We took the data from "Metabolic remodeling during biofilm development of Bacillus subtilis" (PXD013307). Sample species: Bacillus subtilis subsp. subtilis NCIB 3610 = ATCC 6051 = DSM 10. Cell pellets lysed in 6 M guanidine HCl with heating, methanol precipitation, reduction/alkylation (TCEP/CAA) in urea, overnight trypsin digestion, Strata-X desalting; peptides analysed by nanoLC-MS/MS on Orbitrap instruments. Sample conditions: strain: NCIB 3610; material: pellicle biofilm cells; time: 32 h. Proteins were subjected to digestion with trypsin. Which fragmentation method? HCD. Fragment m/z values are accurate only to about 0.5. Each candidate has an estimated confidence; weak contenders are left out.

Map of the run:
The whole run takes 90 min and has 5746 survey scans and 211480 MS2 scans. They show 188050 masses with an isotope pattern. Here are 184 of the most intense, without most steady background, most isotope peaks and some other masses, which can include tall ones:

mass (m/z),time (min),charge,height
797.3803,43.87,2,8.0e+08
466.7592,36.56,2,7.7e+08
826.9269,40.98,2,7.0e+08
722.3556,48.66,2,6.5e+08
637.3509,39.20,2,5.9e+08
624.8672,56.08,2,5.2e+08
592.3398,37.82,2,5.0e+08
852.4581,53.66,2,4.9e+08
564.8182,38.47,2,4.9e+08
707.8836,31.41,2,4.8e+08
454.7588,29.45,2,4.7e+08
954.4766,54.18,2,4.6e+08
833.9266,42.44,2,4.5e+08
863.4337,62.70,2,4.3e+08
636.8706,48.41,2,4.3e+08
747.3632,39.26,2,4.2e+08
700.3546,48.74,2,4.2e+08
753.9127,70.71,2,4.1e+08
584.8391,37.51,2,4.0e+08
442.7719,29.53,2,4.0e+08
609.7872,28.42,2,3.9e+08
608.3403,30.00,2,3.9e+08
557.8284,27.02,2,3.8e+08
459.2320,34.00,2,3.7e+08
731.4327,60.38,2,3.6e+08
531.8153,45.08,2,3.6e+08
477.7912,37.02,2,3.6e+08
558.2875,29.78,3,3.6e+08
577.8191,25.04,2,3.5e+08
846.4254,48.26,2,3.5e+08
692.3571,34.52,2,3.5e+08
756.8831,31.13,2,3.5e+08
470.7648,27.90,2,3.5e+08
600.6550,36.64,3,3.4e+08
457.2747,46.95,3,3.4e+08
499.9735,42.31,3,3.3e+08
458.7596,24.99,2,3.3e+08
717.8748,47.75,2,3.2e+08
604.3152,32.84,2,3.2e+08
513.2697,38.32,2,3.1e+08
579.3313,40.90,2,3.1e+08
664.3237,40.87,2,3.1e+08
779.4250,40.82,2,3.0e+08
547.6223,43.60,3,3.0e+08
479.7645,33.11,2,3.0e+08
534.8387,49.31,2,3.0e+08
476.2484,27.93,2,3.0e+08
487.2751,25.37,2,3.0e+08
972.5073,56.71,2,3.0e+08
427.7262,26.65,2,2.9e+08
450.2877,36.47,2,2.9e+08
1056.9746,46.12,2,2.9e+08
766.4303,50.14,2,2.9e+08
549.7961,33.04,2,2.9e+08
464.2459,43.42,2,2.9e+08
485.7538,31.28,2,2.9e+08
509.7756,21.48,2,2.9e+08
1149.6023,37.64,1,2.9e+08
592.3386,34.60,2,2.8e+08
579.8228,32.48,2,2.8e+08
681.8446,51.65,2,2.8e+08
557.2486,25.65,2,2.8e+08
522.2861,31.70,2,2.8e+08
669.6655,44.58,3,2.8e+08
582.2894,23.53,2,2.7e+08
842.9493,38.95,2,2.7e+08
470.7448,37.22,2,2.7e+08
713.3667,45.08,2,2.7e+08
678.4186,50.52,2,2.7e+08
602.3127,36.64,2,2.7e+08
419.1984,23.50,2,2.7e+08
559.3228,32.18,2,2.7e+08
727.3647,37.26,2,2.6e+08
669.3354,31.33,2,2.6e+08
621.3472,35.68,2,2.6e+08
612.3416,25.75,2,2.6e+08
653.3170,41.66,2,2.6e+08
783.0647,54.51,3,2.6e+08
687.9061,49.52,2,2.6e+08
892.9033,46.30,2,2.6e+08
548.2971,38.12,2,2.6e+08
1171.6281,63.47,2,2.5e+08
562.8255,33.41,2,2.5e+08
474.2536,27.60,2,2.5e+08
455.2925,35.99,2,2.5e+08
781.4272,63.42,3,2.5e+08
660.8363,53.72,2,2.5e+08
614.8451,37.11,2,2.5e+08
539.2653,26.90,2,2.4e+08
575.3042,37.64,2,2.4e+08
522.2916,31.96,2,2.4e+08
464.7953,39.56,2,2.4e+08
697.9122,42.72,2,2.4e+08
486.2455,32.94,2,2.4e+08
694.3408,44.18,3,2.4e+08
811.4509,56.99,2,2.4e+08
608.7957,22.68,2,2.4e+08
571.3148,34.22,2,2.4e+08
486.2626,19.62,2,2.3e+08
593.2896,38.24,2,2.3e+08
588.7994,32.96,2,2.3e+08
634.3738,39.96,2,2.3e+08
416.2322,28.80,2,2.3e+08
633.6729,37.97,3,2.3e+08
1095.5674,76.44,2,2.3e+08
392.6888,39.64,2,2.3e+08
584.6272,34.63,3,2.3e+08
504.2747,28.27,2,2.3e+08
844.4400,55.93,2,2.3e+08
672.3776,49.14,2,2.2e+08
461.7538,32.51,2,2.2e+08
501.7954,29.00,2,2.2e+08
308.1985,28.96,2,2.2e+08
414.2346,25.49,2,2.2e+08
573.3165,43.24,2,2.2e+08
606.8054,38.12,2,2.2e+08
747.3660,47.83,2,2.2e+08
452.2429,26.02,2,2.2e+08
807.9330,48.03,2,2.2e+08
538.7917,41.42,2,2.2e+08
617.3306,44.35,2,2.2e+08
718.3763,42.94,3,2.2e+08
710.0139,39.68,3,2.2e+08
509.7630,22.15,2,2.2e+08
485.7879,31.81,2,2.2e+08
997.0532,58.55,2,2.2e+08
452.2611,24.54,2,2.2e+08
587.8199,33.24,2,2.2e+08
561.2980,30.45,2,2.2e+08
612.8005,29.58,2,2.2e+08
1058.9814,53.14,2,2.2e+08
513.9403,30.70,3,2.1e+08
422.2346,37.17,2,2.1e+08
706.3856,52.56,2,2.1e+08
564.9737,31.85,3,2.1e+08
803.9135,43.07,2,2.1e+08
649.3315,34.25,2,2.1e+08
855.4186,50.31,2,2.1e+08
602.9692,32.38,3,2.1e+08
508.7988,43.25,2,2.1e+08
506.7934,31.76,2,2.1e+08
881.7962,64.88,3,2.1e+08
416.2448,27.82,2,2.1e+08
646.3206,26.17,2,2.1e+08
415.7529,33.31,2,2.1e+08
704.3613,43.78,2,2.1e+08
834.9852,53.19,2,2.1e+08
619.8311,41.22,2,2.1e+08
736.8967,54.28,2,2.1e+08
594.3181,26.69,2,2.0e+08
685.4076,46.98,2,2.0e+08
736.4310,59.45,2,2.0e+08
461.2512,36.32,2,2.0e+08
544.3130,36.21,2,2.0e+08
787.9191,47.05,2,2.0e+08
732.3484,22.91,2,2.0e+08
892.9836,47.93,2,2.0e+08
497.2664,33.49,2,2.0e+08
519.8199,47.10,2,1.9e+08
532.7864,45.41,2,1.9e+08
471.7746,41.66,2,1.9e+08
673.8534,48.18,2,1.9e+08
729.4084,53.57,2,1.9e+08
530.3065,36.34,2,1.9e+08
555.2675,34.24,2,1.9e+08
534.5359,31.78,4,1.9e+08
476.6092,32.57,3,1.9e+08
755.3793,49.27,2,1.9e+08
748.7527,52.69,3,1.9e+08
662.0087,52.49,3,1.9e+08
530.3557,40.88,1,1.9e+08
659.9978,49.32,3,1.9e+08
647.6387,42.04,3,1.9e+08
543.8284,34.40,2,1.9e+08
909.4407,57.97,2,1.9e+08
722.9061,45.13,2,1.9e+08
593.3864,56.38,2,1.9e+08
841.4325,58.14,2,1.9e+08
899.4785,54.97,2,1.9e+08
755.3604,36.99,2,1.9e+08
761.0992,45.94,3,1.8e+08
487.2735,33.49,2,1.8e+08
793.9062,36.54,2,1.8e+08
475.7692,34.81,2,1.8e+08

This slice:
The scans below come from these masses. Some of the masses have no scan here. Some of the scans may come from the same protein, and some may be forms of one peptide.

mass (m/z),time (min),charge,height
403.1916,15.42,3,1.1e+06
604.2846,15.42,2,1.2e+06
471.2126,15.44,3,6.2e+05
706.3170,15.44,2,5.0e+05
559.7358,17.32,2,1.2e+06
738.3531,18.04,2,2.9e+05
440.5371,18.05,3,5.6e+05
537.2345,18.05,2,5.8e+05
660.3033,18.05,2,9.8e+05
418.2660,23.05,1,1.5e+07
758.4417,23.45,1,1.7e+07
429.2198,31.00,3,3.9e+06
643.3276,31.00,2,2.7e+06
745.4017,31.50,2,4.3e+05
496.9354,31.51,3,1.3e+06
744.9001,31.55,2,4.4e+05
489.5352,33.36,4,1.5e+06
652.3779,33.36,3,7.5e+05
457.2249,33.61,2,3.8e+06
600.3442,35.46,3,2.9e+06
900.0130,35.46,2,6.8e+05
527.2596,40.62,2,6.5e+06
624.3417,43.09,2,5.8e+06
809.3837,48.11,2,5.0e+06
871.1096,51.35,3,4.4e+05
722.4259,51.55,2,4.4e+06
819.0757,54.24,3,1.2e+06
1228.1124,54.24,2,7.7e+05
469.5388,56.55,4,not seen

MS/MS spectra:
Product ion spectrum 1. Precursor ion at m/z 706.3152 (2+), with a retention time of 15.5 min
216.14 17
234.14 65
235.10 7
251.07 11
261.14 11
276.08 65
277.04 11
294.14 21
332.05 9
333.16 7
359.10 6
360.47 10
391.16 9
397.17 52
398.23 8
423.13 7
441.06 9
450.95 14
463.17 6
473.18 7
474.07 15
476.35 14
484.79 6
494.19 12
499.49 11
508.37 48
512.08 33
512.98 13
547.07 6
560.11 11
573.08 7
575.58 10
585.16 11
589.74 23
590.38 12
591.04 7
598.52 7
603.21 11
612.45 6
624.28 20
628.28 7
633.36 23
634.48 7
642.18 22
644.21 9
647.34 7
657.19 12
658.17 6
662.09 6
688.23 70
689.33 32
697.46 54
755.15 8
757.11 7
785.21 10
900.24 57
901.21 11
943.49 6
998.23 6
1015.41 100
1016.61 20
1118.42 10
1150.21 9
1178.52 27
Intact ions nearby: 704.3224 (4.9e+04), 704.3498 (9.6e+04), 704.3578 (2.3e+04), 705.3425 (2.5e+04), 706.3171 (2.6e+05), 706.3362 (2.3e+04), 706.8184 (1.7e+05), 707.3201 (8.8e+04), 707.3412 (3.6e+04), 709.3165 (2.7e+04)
Explained peaks: {"234.14": "y2", "397.17": "y3", "512.08": "y4", "755.15": "y6", "1118.42": "y9", "294.14": "b2", "423.13": "b3", "494.19": "b4", "657.19": "b5", "785.21": "b6", "900.24": "b7", "1015.41": "b8", "508.37": "b8 2+", "1178.52": "b9", "589.74": "b9 2+", "633.36": "b10 2+", "216.14": "y2-H2O", "276.08": "b2-H2O", "476.35": "b4-H2O", "998.23": "b8-NH3", "697.46": "prec-H2O 2+", "398.23": "y3 iso1", "512.98": "y4 iso1", "658.17": "b5 iso1", "901.21": "b7 iso1"}
Proposed sequence: HREAYQDDYSK
How sure: high
Not ruled out: -
Protein: Glutamate synthase [NADPH] large chain (gltA, P39812)

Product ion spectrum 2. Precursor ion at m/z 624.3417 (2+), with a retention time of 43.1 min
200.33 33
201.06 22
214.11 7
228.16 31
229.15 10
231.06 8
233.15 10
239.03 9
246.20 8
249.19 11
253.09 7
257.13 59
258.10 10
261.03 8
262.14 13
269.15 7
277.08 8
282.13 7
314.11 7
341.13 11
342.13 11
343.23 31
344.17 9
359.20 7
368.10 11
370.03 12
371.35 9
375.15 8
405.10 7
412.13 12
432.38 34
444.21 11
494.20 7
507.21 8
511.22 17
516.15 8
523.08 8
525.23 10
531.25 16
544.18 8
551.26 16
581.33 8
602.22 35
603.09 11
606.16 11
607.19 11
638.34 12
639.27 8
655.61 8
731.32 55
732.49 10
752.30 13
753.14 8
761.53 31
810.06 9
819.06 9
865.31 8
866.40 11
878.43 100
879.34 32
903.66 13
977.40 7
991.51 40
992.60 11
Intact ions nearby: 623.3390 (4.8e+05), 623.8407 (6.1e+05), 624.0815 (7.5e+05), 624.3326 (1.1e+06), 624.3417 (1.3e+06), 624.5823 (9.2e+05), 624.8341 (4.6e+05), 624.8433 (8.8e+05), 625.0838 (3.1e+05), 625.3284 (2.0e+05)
Explained peaks: {"262.14": "y2", "375.15": "y3", "432.38": "y4", "531.25": "y5", "602.22": "y6", "731.32": "y7", "878.43": "y8", "991.51": "y9", "257.13": "b3", "370.03": "b4", "239.03": "b3-H2O", "603.09": "y6 iso1", "732.49": "y7 iso1", "879.34": "y8 iso1", "992.60": "y9 iso1"}
Proposed sequence: GAQIFEAVGISR
How sure: high
Not ruled out: -
Protein: Glutamate synthase [NADPH] large chain (gltA, P39812)

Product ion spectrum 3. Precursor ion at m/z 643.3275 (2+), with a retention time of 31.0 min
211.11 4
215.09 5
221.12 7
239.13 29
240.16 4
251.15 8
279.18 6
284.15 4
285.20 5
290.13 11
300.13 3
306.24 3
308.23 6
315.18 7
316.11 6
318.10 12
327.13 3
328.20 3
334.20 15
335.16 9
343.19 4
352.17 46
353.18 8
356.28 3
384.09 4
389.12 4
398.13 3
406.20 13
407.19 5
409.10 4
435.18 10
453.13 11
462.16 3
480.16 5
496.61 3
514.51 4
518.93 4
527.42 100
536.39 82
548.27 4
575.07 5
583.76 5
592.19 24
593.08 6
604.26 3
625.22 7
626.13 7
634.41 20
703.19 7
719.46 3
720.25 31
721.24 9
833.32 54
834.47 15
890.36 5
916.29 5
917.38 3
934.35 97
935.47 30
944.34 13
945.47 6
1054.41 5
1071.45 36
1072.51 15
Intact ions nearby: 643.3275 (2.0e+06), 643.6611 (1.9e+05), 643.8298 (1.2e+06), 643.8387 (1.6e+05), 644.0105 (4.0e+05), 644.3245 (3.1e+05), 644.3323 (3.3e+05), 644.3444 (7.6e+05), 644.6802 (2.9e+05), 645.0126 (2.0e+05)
Explained peaks: {"406.20": "y3", "592.19": "y4", "720.25": "y5", "833.32": "y6", "934.35": "y7", "1071.45": "y8", "536.39": "y8 2+", "215.09": "b2", "352.17": "b3", "453.13": "b4", "318.10": "y2-NH3", "389.12": "y3-NH3", "575.07": "y4-NH3", "703.19": "y5-NH3", "916.29": "y7-H2O", "1054.41": "y8-NH3", "527.42": "y8-H2O 2+", "334.20": "b3-H2O", "435.18": "b4-H2O", "548.27": "b5-H2O", "634.41": "prec-H2O 2+", "353.18": "b3 iso1", "407.19": "y3 iso1", "593.08": "y4 iso1", "721.24": "y5 iso1", "834.47": "y6 iso1", "935.47": "y7 iso1", "1072.51": "y8 iso1"}
Proposed sequence: TIHTLQWAC(cam)R
How sure: high
Not ruled out: -
Protein: Glutamate synthase [NADPH] large chain (gltA, P39812)

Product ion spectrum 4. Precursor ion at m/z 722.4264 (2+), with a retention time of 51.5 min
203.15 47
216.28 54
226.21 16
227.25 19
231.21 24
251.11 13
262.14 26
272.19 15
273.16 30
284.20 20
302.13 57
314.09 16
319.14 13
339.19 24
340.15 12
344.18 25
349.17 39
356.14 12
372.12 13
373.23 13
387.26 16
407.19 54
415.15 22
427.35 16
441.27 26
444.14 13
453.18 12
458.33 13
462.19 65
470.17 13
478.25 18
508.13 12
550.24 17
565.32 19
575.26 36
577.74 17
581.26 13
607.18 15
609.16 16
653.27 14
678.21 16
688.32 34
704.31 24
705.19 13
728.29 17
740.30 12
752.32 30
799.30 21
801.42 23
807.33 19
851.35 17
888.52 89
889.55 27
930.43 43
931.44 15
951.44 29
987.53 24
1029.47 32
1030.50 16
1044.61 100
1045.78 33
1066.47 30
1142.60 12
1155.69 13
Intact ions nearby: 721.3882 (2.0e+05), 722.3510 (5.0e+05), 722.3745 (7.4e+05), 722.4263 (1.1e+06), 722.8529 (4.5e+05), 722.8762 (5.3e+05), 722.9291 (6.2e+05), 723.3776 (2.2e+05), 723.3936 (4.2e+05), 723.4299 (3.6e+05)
Explained peaks: {"262.14": "y2", "349.17": "y3", "462.19": "y4", "575.26": "y5", "688.32": "y6", "801.42": "y7", "888.52": "y8", "987.53": "y9", "1044.61": "y10", "272.19": "b3", "372.12": "a4", "889.55": "y8 iso1", "1045.78": "y10 iso1"}
Proposed sequence: AISQGVSLLILSDK
How sure: high
Not ruled out: -
Protein: Glutamate synthase [NADPH] large chain (gltA, P39812)

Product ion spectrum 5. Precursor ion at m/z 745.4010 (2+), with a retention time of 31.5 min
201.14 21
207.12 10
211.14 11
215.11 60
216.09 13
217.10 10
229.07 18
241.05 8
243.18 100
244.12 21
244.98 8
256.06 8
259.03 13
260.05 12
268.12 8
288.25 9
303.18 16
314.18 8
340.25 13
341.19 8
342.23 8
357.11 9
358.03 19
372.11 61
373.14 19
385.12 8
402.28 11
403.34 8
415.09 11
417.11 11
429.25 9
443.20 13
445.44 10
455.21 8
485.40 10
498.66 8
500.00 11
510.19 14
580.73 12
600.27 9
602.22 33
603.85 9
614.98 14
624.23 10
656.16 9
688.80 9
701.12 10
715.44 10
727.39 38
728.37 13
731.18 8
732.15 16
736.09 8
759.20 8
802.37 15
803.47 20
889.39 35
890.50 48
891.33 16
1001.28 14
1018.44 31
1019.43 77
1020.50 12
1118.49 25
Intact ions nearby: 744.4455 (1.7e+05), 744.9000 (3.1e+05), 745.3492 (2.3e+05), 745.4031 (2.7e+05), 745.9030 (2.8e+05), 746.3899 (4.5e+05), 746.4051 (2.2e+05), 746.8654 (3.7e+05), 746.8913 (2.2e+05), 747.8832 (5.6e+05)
Explained peaks: {"303.18": "y2", "402.28": "y3", "602.22": "y5", "802.37": "y7", "889.39": "y8", "445.44": "y8 2+", "1018.44": "y9", "243.18": "b2", "372.11": "b3", "600.27": "b5", "385.12": "y3-NH3", "215.11": "a2", "443.20": "a4", "373.14": "b3 iso1"}
Proposed sequence: LEEVESAESIVKR as its M+1 isotope
How sure: high
Not ruled out: -
Protein: Glutamate synthase [NADPH] large chain (gltA, P39812)

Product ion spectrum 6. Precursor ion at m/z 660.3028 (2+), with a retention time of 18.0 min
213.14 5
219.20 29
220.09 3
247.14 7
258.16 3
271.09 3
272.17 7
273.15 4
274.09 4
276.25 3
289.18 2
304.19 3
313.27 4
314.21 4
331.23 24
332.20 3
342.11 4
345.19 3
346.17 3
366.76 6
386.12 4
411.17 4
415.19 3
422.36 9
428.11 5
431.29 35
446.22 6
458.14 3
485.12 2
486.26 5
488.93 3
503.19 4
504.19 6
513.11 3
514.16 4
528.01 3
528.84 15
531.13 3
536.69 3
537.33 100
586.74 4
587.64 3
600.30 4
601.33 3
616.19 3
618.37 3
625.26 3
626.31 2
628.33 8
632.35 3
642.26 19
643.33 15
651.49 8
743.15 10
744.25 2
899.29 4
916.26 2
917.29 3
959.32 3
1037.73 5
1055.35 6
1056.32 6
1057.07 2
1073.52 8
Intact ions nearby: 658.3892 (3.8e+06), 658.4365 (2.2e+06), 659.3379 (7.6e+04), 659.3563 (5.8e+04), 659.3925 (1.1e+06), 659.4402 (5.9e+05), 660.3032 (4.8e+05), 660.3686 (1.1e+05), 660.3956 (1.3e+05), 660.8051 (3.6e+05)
Explained peaks: {"331.23": "y2", "446.22": "y3", "618.37": "y5", "431.29": "y7 2+", "1073.52": "y9", "537.33": "y9 2+", "247.14": "b2", "313.27": "y2-H2O", "600.30": "y5-H2O", "422.36": "y7-H2O 2+", "219.20": "a2", "651.49": "prec-H2O 2+"}
Proposed sequence: FVPDENGDDRR
How sure: high
Not ruled out: -
Protein: Glutamate synthase [NADPH] large chain (gltA, P39812)

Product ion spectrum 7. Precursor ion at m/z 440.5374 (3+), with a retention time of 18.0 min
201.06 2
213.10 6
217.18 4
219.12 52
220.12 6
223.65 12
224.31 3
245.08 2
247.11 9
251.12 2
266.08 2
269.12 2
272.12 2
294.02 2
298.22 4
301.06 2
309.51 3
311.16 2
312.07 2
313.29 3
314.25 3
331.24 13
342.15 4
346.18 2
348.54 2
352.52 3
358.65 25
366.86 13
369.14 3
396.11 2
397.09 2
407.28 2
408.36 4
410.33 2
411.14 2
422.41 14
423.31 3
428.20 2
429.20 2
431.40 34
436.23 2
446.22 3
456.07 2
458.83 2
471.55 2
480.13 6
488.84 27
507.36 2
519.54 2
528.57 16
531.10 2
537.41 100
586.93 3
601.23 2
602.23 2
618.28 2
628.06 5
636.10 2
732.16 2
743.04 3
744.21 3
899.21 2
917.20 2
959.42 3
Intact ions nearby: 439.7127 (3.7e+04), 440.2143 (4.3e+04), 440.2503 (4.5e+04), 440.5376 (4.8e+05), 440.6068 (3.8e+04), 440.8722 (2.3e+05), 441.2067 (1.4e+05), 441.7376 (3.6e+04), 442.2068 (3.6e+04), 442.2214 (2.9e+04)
The same neutral mass as scan 6, in a different charge state and at about the same time. Shared peaks include scan 6's b2, y2, y3, y5, y7 2+ and y9 2+.
Explained peaks: {"331.24": "y2", "446.22": "y3", "223.65": "y3 2+", "618.28": "y5", "366.86": "y6 2+", "431.40": "y7 2+", "488.84": "y8 2+", "537.41": "y9 2+", "358.65": "y9 3+", "586.93": "y10 2+", "247.11": "b2", "314.25": "y2-NH3", "428.20": "y3-H2O", "422.41": "y7-H2O 2+", "219.12": "a2", "528.57": "y9-H2O 2+ or y9-NH3 2+"}
Proposed sequence: FVPDENGDDRR
How sure: high
Not ruled out: -
Protein: Glutamate synthase [NADPH] large chain (gltA, P39812)

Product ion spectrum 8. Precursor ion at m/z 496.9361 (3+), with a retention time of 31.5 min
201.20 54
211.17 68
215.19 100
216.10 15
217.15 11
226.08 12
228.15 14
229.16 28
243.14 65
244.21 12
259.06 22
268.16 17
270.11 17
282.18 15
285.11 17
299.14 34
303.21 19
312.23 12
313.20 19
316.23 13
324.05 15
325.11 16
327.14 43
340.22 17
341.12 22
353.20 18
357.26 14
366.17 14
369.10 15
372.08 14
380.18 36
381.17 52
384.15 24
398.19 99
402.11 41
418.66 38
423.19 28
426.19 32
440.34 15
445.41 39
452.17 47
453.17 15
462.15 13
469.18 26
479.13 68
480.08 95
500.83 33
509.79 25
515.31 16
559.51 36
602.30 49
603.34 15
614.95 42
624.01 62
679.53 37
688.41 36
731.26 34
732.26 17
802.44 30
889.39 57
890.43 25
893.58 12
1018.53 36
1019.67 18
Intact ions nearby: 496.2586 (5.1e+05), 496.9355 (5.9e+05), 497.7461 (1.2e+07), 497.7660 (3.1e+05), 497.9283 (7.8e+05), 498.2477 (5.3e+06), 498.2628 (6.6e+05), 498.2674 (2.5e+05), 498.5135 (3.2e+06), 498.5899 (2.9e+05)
Explained peaks: {"303.21": "y2", "402.11": "y3", "515.31": "y4", "602.30": "y5", "731.26": "y6", "366.17": "y6 2+", "802.44": "y7", "889.39": "y8", "445.41": "y8 2+", "1018.53": "y9", "509.79": "y9 2+", "340.22": "y9 3+", "559.51": "y10 2+", "624.01": "y11 2+", "688.41": "y12 2+", "243.14": "b2", "372.08": "b3", "285.11": "y2-H2O", "384.15": "y3-H2O", "215.19": "a2", "603.34": "y5 iso1", "732.26": "y6 iso1", "890.43": "y8 iso1", "1019.67": "y9 iso1"}
Proposed sequence: LEEVESAESIVKR
How sure: high
Not ruled out: -
Protein: Glutamate synthase [NADPH] large chain (gltA, P39812)

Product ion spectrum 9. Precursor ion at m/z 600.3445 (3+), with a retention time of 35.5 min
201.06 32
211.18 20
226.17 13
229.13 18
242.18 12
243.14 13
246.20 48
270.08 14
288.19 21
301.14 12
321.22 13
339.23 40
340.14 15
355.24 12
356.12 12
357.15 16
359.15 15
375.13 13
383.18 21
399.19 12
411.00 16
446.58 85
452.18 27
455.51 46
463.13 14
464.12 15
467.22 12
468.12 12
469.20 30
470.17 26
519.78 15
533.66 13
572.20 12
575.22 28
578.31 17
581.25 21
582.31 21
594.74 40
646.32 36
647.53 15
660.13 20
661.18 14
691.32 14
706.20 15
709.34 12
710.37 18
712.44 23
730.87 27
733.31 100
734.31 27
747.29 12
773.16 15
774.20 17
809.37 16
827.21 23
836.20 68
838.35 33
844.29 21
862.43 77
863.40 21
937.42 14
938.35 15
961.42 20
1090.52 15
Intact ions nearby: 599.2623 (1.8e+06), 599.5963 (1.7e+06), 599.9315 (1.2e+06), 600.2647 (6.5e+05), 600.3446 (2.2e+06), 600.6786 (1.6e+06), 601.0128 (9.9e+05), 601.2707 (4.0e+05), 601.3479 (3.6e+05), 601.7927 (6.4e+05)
Explained peaks: {"246.20": "y2", "359.15": "y3", "575.22": "y5", "646.32": "y6", "733.31": "y7", "862.43": "y8", "961.42": "y9", "1090.52": "y10", "730.87": "y13 2+", "836.20": "y15 2+", "226.17": "b2", "339.23": "b3", "467.22": "b4", "709.34": "b6", "355.24": "b6 2+", "838.35": "b7", "937.42": "b8", "469.20": "b8 2+", "533.66": "b9 2+", "229.13": "y2-NH3", "321.22": "b3-H2O", "691.32": "b6-H2O", "827.21": "b15 2+ or y15-H2O 2+", "594.74": "prec-H2O 3+", "734.31": "y7 iso1", "863.40": "y8 iso1"}
Proposed sequence: KPLKLEEVESAESIVK
How sure: high
Not ruled out: -
Protein: Glutamate synthase [NADPH] large chain (gltA, P39812)

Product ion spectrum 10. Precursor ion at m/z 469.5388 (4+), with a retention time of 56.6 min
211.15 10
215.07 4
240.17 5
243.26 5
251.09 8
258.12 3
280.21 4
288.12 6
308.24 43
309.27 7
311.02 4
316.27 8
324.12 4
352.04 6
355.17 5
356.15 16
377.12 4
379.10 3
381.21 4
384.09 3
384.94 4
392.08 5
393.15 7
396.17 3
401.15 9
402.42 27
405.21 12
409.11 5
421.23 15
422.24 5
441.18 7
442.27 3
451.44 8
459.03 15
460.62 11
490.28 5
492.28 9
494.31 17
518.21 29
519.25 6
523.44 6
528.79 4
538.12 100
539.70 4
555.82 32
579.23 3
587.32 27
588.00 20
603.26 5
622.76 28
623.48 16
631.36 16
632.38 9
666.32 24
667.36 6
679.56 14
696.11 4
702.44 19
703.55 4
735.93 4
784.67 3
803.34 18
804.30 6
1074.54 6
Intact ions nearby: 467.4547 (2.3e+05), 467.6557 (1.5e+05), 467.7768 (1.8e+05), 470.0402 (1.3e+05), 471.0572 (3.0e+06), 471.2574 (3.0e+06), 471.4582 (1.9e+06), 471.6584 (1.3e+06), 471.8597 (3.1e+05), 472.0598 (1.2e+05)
Explained peaks: {"288.12": "y2", "401.15": "y3", "666.32": "y5", "803.34": "y6", "402.42": "y6 2+", "459.03": "y7 2+", "494.31": "y8 2+", "1074.54": "y9", "587.32": "y10 2+", "622.76": "y11 2+", "679.56": "y12 2+", "735.93": "y13 2+", "784.67": "y14 2+", "555.82": "y15 3+", "211.15": "b2", "308.24": "b3", "405.21": "b4", "518.21": "b5", "631.36": "b6", "702.44": "b7", "492.28": "b14 3+", "280.21": "a3", "538.12": "y4 or y9 2+", "519.25": "b5 iso1", "632.38": "b6 iso1", "667.36": "y5 iso1", "703.55": "b7 iso1", "804.30": "y6 iso1"}
Proposed sequence: PIPPLLAVSALHQHLIR
How sure: high
Not ruled out: -
Protein: Glutamate synthase [NADPH] large chain (gltA, P39812)

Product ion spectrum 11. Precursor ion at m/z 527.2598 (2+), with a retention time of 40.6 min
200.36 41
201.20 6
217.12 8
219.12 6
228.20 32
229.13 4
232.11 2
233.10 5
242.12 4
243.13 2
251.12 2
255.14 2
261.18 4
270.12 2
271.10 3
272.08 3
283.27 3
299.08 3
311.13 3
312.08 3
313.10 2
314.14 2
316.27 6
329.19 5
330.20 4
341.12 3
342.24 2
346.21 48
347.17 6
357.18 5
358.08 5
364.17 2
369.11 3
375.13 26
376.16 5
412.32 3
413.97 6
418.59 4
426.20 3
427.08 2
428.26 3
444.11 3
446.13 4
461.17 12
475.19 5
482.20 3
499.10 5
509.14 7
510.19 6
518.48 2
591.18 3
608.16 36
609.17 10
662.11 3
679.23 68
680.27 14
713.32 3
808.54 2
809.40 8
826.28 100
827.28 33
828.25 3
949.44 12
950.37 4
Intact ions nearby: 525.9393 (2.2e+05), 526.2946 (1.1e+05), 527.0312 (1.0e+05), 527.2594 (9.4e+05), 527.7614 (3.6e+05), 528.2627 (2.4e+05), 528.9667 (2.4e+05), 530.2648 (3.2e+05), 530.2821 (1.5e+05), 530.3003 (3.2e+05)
Explained peaks: {"346.21": "y3", "461.17": "y4", "608.16": "y5", "679.23": "y6", "826.28": "y7", "228.20": "b2", "375.13": "b3", "446.13": "b4", "271.10": "y2-H2O", "329.19": "y3-NH3", "444.11": "y4-NH3", "591.18": "y5-NH3", "809.40": "y7-NH3", "357.18": "b3-H2O", "358.08": "b3-NH3", "428.26": "b4-H2O", "376.16": "b3 iso1", "609.17": "y5 iso1", "680.27": "y6 iso1", "827.28": "y7 iso1"}
Proposed sequence: NLFAFDGNR
How sure: high
Not ruled out: -
Protein: Glutamate synthase [NADPH] large chain (gltA, P39812)

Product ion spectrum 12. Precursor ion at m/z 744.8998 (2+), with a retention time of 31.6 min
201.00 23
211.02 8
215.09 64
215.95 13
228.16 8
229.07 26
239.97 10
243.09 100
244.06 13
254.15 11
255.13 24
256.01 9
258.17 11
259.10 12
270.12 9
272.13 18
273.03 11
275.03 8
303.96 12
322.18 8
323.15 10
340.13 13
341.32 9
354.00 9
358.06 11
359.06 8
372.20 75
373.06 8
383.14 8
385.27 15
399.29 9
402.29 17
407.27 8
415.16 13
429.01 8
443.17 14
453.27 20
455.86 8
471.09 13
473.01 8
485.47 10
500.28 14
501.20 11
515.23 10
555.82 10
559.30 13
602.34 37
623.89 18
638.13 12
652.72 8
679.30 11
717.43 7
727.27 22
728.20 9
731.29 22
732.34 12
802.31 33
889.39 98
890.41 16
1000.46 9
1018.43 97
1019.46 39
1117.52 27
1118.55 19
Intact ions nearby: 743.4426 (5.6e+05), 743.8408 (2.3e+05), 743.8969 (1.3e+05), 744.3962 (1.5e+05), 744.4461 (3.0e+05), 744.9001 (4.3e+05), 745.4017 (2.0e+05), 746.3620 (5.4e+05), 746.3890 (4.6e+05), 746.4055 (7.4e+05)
Same neutral mass as scan 8, in a different charge state and at about the same time. Shared peaks include scan 8's y4, y5, y6, y7, y8, y9, y10 2+ and y11 2+.
Explained peaks: {"402.29": "y3", "515.23": "y4", "602.34": "y5", "731.29": "y6", "802.31": "y7", "889.39": "y8", "1018.43": "y9", "1117.52": "y10", "559.30": "y10 2+", "623.89": "y11 2+", "243.09": "b2", "372.20": "b3", "471.09": "b4", "1000.46": "y9-H2O", "354.00": "b3-H2O", "453.27": "b4-H2O", "215.09": "a2", "443.17": "a4", "373.06": "b3 iso1", "732.34": "y6 iso1", "890.41": "y8 iso1", "1019.46": "y9 iso1", "1118.55": "y10 iso1"}
Proposed sequence: LEEVESAESIVKR
How sure: high
Not ruled out: -
Protein: Glutamate synthase [NADPH] large chain (gltA, P39812)

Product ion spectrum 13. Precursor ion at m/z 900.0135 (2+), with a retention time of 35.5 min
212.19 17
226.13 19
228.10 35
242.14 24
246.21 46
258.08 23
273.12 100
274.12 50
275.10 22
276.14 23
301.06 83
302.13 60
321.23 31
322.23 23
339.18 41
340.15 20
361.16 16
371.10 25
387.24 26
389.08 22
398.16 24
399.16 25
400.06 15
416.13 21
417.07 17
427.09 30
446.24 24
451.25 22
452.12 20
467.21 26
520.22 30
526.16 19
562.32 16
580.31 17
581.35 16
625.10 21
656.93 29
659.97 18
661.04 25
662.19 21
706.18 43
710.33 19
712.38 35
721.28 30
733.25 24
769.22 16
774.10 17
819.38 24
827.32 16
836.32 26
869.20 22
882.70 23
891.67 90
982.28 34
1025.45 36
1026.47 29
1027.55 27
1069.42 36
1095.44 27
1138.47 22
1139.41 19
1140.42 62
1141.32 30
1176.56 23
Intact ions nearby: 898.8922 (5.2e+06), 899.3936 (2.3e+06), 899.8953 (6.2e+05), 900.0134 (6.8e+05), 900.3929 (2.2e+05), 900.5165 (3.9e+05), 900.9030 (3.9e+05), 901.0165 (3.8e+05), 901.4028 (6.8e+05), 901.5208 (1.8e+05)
Same neutral mass as scan 9, at another charge and at about the same time. Recurring here: scan 9's b2, b3, b4, y2 and y7.
Explained peaks: {"246.21": "y2", "446.24": "y4", "733.25": "y7", "226.13": "b2", "339.18": "b3", "467.21": "b4", "580.31": "b5", "228.10": "y2-H2O", "321.23": "b3-H2O", "562.32": "b5-H2O"}
Proposed sequence: KPLKLEEVESAESIVK
How sure: high
Not ruled out: -
Protein: Glutamate synthase [NADPH] large chain (gltA, P39812)

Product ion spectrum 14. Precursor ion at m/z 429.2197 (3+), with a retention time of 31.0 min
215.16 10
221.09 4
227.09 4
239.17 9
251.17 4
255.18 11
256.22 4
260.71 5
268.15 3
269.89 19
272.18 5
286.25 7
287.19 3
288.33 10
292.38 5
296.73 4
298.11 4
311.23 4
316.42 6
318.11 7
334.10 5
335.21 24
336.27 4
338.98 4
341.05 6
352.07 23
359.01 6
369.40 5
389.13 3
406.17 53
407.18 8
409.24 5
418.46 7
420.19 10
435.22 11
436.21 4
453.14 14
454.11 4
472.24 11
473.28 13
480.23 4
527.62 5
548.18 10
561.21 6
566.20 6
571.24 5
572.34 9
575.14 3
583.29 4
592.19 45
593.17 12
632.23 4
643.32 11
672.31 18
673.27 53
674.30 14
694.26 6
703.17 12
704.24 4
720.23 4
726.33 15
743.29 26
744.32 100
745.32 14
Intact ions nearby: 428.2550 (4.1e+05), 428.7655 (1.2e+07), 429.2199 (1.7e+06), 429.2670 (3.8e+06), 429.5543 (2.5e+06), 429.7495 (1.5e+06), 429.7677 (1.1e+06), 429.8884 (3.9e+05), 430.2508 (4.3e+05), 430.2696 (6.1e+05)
The same neutral mass as scan 3, in a different charge state and at about the same time. Recurring here: that scan's b2, b3, b4, y3, y4 and y5.
Explained peaks: {"335.21": "y2", "406.17": "y3", "592.19": "y4", "720.23": "y5", "215.16": "b2", "352.07": "b3", "453.14": "b4", "566.20": "b5", "694.26": "b6", "435.22": "b4-H2O", "407.18": "y3 iso1", "436.21": "b4-H2O iso1", "454.11": "b4 iso1", "593.17": "y4 iso1"}
Proposed sequence: TIHTLQWAC(cam)R
How sure: high
Not ruled out: -
Protein: Glutamate synthase [NADPH] large chain (gltA, P39812)

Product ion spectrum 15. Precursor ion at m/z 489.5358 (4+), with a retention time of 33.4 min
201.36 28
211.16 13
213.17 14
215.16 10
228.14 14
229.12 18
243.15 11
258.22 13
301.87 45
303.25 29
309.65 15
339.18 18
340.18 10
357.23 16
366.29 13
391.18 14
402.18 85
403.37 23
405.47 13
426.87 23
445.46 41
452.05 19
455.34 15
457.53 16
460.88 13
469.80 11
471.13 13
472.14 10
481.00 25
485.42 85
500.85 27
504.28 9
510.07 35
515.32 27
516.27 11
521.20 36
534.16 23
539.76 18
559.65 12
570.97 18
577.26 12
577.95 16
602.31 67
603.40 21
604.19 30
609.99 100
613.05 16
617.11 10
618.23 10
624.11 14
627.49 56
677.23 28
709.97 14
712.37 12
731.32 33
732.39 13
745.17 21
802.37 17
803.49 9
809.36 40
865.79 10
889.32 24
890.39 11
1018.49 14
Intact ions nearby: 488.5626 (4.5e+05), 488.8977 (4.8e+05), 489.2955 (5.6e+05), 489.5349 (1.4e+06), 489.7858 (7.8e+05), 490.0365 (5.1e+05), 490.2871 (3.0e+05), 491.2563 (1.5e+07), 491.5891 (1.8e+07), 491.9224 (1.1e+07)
Against scan 13, this peptide measures about 156.10 Da heavier. The peaks in common include that scan's b3. Moved by the same mass: that scan's y2 to 402.18 (y3 here), y4 to 602.31 (y5 here).
Explained peaks: {"303.25": "y2", "402.18": "y3", "515.32": "y4", "258.22": "y4 2+", "602.31": "y5", "301.87": "y5 2+", "731.32": "y6", "366.29": "y6 2+", "802.37": "y7", "445.46": "y8 2+", "1018.49": "y9", "510.07": "y9 2+", "809.36": "y14 2+", "609.99": "y16 3+", "339.18": "b3", "613.05": "b11 2+", "677.23": "b12 2+", "577.26": "b10 2+ or y15 3+", "403.37": "y3 iso1", "516.27": "y4 iso1", "603.40": "y5 iso1", "732.39": "y6 iso1", "803.49": "y7 iso1"}
Proposed sequence: KPLKLEEVESAESIVKR
How sure: high
Not ruled out: -
Protein: Glutamate synthase [NADPH] large chain (gltA, P39812)

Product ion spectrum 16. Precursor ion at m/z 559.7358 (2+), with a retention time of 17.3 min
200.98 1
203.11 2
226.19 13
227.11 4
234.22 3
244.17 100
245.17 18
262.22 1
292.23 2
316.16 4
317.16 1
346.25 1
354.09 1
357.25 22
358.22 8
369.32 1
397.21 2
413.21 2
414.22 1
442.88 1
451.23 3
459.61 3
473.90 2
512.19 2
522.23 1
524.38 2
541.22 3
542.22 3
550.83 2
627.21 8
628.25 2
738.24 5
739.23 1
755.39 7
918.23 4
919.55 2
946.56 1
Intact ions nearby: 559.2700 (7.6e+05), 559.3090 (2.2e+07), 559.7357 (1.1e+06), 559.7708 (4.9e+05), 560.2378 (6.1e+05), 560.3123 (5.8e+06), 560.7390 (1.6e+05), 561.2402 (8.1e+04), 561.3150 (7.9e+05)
Compared with scan 1, the neutral mass is about 293.16 Da lighter. Shared peaks include that scan's y2, y3, y4 and y6.
Explained peaks: {"234.22": "y2", "397.21": "y3", "512.19": "y4", "627.21": "y5", "755.39": "y6", "918.23": "y7", "459.61": "y7 2+", "738.24": "y6-NH3", "628.25": "y5 iso1", "739.23": "y6-NH3 iso1"}
Proposed sequence: EAYQDDYSK
How sure: fairly high
Not ruled out: -
Protein: Glutamate synthase [NADPH] large chain (gltA, P39812)

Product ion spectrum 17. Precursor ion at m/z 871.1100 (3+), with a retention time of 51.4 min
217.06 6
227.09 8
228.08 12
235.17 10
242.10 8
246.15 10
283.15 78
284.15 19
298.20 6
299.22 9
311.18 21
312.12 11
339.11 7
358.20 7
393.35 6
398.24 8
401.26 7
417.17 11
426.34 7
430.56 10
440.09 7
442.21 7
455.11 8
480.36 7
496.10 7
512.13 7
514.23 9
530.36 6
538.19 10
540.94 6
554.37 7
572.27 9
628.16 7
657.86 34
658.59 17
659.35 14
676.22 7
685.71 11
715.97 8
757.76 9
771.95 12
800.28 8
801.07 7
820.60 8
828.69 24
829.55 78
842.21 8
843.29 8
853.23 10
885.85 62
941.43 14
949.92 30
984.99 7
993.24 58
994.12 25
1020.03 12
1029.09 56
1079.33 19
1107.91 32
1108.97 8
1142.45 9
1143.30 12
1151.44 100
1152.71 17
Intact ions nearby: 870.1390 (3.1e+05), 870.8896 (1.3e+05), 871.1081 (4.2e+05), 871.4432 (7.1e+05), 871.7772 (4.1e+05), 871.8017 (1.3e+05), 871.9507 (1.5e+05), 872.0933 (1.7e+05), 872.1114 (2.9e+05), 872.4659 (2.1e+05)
Explained peaks: {"530.36": "y4", "430.56": "y7 2+", "657.86": "y11 2+", "771.95": "y13 2+", "800.28": "y14 2+", "885.85": "y16 2+", "949.92": "y17 2+", "993.24": "y18 2+", "1079.33": "y20 2+", "1107.91": "y21 2+", "1151.44": "y22 2+", "311.18": "b2", "398.24": "b3", "455.11": "b4", "842.21": "b8", "442.21": "y3-NH3", "538.19": "b5-H2O", "283.15": "a2"}
Proposed sequence: YFSGTASQLGGIDLQTIAEEAQRR
How sure: high
Not ruled out: -
Protein: Glutamate synthase [NADPH] large chain (gltA, P39812)

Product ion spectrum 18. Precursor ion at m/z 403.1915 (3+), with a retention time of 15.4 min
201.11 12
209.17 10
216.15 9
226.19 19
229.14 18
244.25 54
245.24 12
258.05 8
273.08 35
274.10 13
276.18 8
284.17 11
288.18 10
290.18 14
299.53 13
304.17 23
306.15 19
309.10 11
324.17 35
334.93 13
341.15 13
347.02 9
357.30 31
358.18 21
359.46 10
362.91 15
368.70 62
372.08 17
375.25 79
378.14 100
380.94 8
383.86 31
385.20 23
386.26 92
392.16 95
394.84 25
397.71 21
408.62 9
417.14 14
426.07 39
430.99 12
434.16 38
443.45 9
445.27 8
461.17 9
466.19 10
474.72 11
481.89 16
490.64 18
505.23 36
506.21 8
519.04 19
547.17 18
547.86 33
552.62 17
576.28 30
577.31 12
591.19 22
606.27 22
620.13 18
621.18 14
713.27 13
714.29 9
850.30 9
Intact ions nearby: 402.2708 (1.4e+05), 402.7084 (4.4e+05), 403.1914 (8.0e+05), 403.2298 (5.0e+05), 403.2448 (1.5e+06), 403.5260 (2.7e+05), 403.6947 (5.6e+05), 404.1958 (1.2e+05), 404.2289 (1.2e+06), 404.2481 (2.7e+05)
Explained peaks: {"244.25": "y2", "505.23": "y4", "576.28": "y5", "713.27": "y6", "357.30": "y6 2+", "547.17": "y10 2+", "229.14": "b3", "850.30": "b8", "201.11": "a3", "341.15": "y3-NH3 or b4-NH3", "426.07": "y7 2+ or b8 2+", "506.21": "y4 iso1", "577.31": "y5 iso1"}
Proposed sequence: NGGEHHAFNPK
How sure: high
Not ruled out: -
Protein: Glutamate synthase [NADPH] large chain (gltA, P39812)

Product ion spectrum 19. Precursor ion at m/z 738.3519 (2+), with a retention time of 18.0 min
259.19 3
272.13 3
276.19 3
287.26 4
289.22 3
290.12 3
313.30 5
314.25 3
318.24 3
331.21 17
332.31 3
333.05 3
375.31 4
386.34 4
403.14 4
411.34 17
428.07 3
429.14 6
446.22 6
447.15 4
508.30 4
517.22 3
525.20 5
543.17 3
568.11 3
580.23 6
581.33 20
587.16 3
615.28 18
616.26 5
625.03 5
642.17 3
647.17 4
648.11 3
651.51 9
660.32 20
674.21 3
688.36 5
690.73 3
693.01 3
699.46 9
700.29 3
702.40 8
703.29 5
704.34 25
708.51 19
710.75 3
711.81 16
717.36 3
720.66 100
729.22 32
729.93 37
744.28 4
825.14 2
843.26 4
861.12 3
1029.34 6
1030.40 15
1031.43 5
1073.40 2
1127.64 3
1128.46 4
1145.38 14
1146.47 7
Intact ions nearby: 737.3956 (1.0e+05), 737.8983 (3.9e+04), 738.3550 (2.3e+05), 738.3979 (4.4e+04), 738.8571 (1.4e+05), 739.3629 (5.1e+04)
Against scan 6, this peptide measures about 156.10 Da heavier. Recurring here: that scan's y2, y3 and y9. Moved by the same mass: scan 6's b2 to 403.14 (b3 here).
Explained peaks: {"331.21": "y2", "446.22": "y3", "1073.40": "y9", "660.32": "y11 2+", "403.14": "b3", "615.28": "b5", "744.28": "b6", "1030.40": "b9", "1145.38": "b10", "543.17": "y4-H2O", "843.26": "y7-H2O", "287.26": "b2-NH3", "1128.46": "b10-NH3", "276.19": "a2", "375.31": "a3", "651.51": "b11 2+ or y11-H2O 2+", "729.22": "prec-H2O 2+", "616.26": "b5 iso1", "1031.43": "b9 iso1", "1146.47": "b10 iso1"}
Proposed sequence: RFVPDENGDDRR
How sure: high
Not ruled out: -
Protein: Glutamate synthase [NADPH] large chain (gltA, P39812)

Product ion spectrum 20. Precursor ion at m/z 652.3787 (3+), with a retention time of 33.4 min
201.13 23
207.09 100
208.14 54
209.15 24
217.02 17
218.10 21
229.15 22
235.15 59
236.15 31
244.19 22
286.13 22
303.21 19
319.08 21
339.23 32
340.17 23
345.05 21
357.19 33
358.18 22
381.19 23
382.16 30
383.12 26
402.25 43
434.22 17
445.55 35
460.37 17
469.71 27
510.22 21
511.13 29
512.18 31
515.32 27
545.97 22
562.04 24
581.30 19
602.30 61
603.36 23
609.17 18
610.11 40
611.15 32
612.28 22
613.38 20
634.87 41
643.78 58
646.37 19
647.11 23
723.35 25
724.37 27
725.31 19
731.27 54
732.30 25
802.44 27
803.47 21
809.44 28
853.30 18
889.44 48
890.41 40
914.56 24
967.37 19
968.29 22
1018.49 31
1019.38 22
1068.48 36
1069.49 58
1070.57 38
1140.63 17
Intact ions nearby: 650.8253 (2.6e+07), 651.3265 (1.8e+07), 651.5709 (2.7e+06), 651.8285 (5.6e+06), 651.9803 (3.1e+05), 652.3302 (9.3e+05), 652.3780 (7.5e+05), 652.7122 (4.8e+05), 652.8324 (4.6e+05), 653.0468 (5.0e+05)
The same neutral mass as scan 15, at another charge and at about the same time. Recurring here: that scan's y4, y5, y6, y7, y8 2+, y9, y9 2+ and y14 2+.
Explained peaks: {"303.21": "y2", "402.25": "y3", "515.32": "y4", "602.30": "y5", "731.27": "y6", "802.44": "y7", "889.44": "y8", "445.55": "y8 2+", "1018.49": "y9", "510.22": "y9 2+", "809.44": "y14 2+", "339.23": "b3", "469.71": "b8 2+", "286.13": "y2-NH3", "460.37": "b8-H2O 2+", "646.37": "prec-H2O 3+", "603.36": "y5 iso1", "732.30": "y6 iso1", "1019.38": "y9 iso1"}
Proposed sequence: KPLKLEEVESAESIVKR
How sure: high
Not ruled out: -
Protein: Glutamate synthase [NADPH] large chain (gltA, P39812)

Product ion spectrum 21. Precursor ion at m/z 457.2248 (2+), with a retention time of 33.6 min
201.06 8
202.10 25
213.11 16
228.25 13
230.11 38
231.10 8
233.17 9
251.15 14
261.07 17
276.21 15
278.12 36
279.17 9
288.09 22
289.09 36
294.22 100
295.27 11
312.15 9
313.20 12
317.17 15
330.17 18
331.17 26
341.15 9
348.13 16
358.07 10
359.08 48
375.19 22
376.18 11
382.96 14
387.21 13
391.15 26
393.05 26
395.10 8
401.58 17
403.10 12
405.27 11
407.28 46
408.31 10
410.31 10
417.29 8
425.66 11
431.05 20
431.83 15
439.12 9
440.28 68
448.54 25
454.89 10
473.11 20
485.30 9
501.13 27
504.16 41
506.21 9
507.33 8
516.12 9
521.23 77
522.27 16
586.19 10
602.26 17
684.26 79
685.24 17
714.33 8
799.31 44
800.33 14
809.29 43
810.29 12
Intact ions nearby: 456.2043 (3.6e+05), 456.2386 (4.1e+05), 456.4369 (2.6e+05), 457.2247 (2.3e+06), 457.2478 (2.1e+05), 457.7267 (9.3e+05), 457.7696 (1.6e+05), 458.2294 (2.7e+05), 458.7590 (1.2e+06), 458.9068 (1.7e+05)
Explained peaks: {"294.22": "y2", "407.28": "y3", "521.23": "y4", "261.07": "y4 2+", "684.26": "y5", "799.31": "y6", "230.11": "b2", "393.05": "b3", "202.10": "a2", "408.31": "y3 iso1", "522.27": "y4 iso1", "685.24": "y5 iso1", "800.33": "y6 iso1"}
Proposed sequence: NDYNLFK
How sure: high
Not ruled out: -
Protein: Glutamate synthase [NADPH] large chain (gltA, P39812)

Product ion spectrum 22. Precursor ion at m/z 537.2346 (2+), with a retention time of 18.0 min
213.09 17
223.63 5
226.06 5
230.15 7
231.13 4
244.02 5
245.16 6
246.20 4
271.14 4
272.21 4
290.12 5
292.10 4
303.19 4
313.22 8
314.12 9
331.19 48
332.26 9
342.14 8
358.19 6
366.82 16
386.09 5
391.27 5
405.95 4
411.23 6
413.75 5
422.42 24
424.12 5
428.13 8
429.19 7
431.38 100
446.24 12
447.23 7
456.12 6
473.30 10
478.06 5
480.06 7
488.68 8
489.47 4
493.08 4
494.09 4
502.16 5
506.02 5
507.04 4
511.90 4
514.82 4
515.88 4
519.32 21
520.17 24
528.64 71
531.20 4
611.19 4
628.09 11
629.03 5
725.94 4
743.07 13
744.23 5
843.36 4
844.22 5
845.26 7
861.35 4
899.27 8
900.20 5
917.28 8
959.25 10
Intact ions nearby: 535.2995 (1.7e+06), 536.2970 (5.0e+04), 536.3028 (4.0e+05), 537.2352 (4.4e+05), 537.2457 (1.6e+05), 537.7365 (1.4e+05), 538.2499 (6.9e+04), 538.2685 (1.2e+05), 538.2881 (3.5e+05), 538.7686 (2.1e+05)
Relative to scan 7, this peptide measures about 246.14 Da lighter. The two peak together, so the shorter may have broken off the longer in the ion source. Shared peaks include scan 7's y2, y3, y6 2+, y7 2+ and y8 2+.
Explained peaks: {"331.19": "y2", "446.24": "y3", "366.82": "y6 2+", "861.35": "y7", "431.38": "y7 2+", "488.68": "y8 2+", "213.09": "b2", "342.14": "b3", "456.12": "b4", "628.09": "b6", "899.27": "b8", "313.22": "y2-H2O", "843.36": "y7-H2O", "959.25": "y8-NH3", "611.19": "b6-NH3", "314.12": "a3 or y2-NH3", "629.03": "b6 iso1", "900.20": "b8 iso1"}
Proposed sequence: PDENGDDRR
How sure: high
Not ruled out: -
Protein: Glutamate synthase [NADPH] large chain (gltA, P39812)

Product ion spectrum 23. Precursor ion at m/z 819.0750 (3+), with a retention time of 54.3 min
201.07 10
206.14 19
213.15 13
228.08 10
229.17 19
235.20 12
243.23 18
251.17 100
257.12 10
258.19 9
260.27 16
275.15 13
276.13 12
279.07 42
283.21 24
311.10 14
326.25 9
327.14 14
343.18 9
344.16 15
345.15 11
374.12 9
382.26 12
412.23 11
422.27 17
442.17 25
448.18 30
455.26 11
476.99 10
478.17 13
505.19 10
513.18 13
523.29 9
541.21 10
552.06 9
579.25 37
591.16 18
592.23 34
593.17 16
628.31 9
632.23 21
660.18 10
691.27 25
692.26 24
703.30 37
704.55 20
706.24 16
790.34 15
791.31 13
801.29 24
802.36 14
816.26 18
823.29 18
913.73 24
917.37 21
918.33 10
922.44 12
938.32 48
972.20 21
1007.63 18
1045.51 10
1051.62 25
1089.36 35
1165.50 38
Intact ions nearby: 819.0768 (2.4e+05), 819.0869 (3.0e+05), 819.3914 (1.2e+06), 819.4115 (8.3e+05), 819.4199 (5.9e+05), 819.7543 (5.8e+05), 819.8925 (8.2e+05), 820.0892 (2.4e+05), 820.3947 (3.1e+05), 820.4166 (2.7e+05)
Compared with scan 17, the neutral mass is about 156.10 Da lighter. The peaks in common include scan 17's b2 and b4. Shifted by that mass: that scan's y4 to 374.12 (y3 here).
Explained peaks: {"374.12": "y3", "632.23": "y5", "703.30": "y6", "816.26": "y7", "917.37": "y8", "1045.51": "y9", "523.29": "y9 2+", "311.10": "b2", "455.26": "b4", "592.23": "b12 2+", "938.32": "b9-NH3", "918.33": "y8 iso1"}
Proposed sequence: YFSGTASQLGGIDLQTIAEEAQR
How sure: fairly high
Not ruled out: -
Protein: Glutamate synthase [NADPH] large chain (gltA, P39812)

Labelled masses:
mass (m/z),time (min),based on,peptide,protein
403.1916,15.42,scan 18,NGGEHHAFNPK,gltA
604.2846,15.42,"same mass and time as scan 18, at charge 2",NGGEHHAFNPK,gltA
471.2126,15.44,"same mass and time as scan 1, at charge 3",HREAYQDDYSK,gltA
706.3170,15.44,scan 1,HREAYQDDYSK,gltA
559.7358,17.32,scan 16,EAYQDDYSK,gltA
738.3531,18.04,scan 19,RFVPDENGDDRR,gltA
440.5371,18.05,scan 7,FVPDENGDDRR,gltA
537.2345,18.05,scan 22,PDENGDDRR,gltA
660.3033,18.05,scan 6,FVPDENGDDRR,gltA
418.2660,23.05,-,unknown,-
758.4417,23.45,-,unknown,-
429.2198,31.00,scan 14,TIHTLQWAC(cam)R,gltA
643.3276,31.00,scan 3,TIHTLQWAC(cam)R,gltA
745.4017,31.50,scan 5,LEEVESAESIVKR as its M+1 isotope,gltA
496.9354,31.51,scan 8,LEEVESAESIVKR,gltA
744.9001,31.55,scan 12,LEEVESAESIVKR,gltA
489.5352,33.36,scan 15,KPLKLEEVESAESIVKR,gltA
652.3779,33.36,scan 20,KPLKLEEVESAESIVKR,gltA
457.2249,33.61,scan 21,NDYNLFK,gltA
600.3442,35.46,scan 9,KPLKLEEVESAESIVK,gltA
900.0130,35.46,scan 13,KPLKLEEVESAESIVK,gltA
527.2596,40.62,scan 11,NLFAFDGNR,gltA
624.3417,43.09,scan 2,GAQIFEAVGISR,gltA
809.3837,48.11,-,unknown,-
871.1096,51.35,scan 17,YFSGTASQLGGIDLQTIAEEAQRR,gltA
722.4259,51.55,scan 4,AISQGVSLLILSDK,gltA
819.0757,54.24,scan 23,YFSGTASQLGGIDLQTIAEEAQR,gltA
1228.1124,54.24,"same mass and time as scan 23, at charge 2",YFSGTASQLGGIDLQTIAEEAQR,gltA
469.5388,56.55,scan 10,PIPPLLAVSALHQHLIR,gltA

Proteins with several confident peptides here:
- Scans 1, 2, 3, 4, 5, 6, 7, 8, 9, 10, 11, 12, 13, 14, 15, 16, 17, 18, 19, 20, 21, 22 and 23: 17 peptides of Glutamate synthase [NADPH] large chain (gltA, P39812). These scans cover residues 607-620, 628-644, 731-742, 748-782, 794-814, 816-822, 838-863 and 904-915 of its 1520 residues.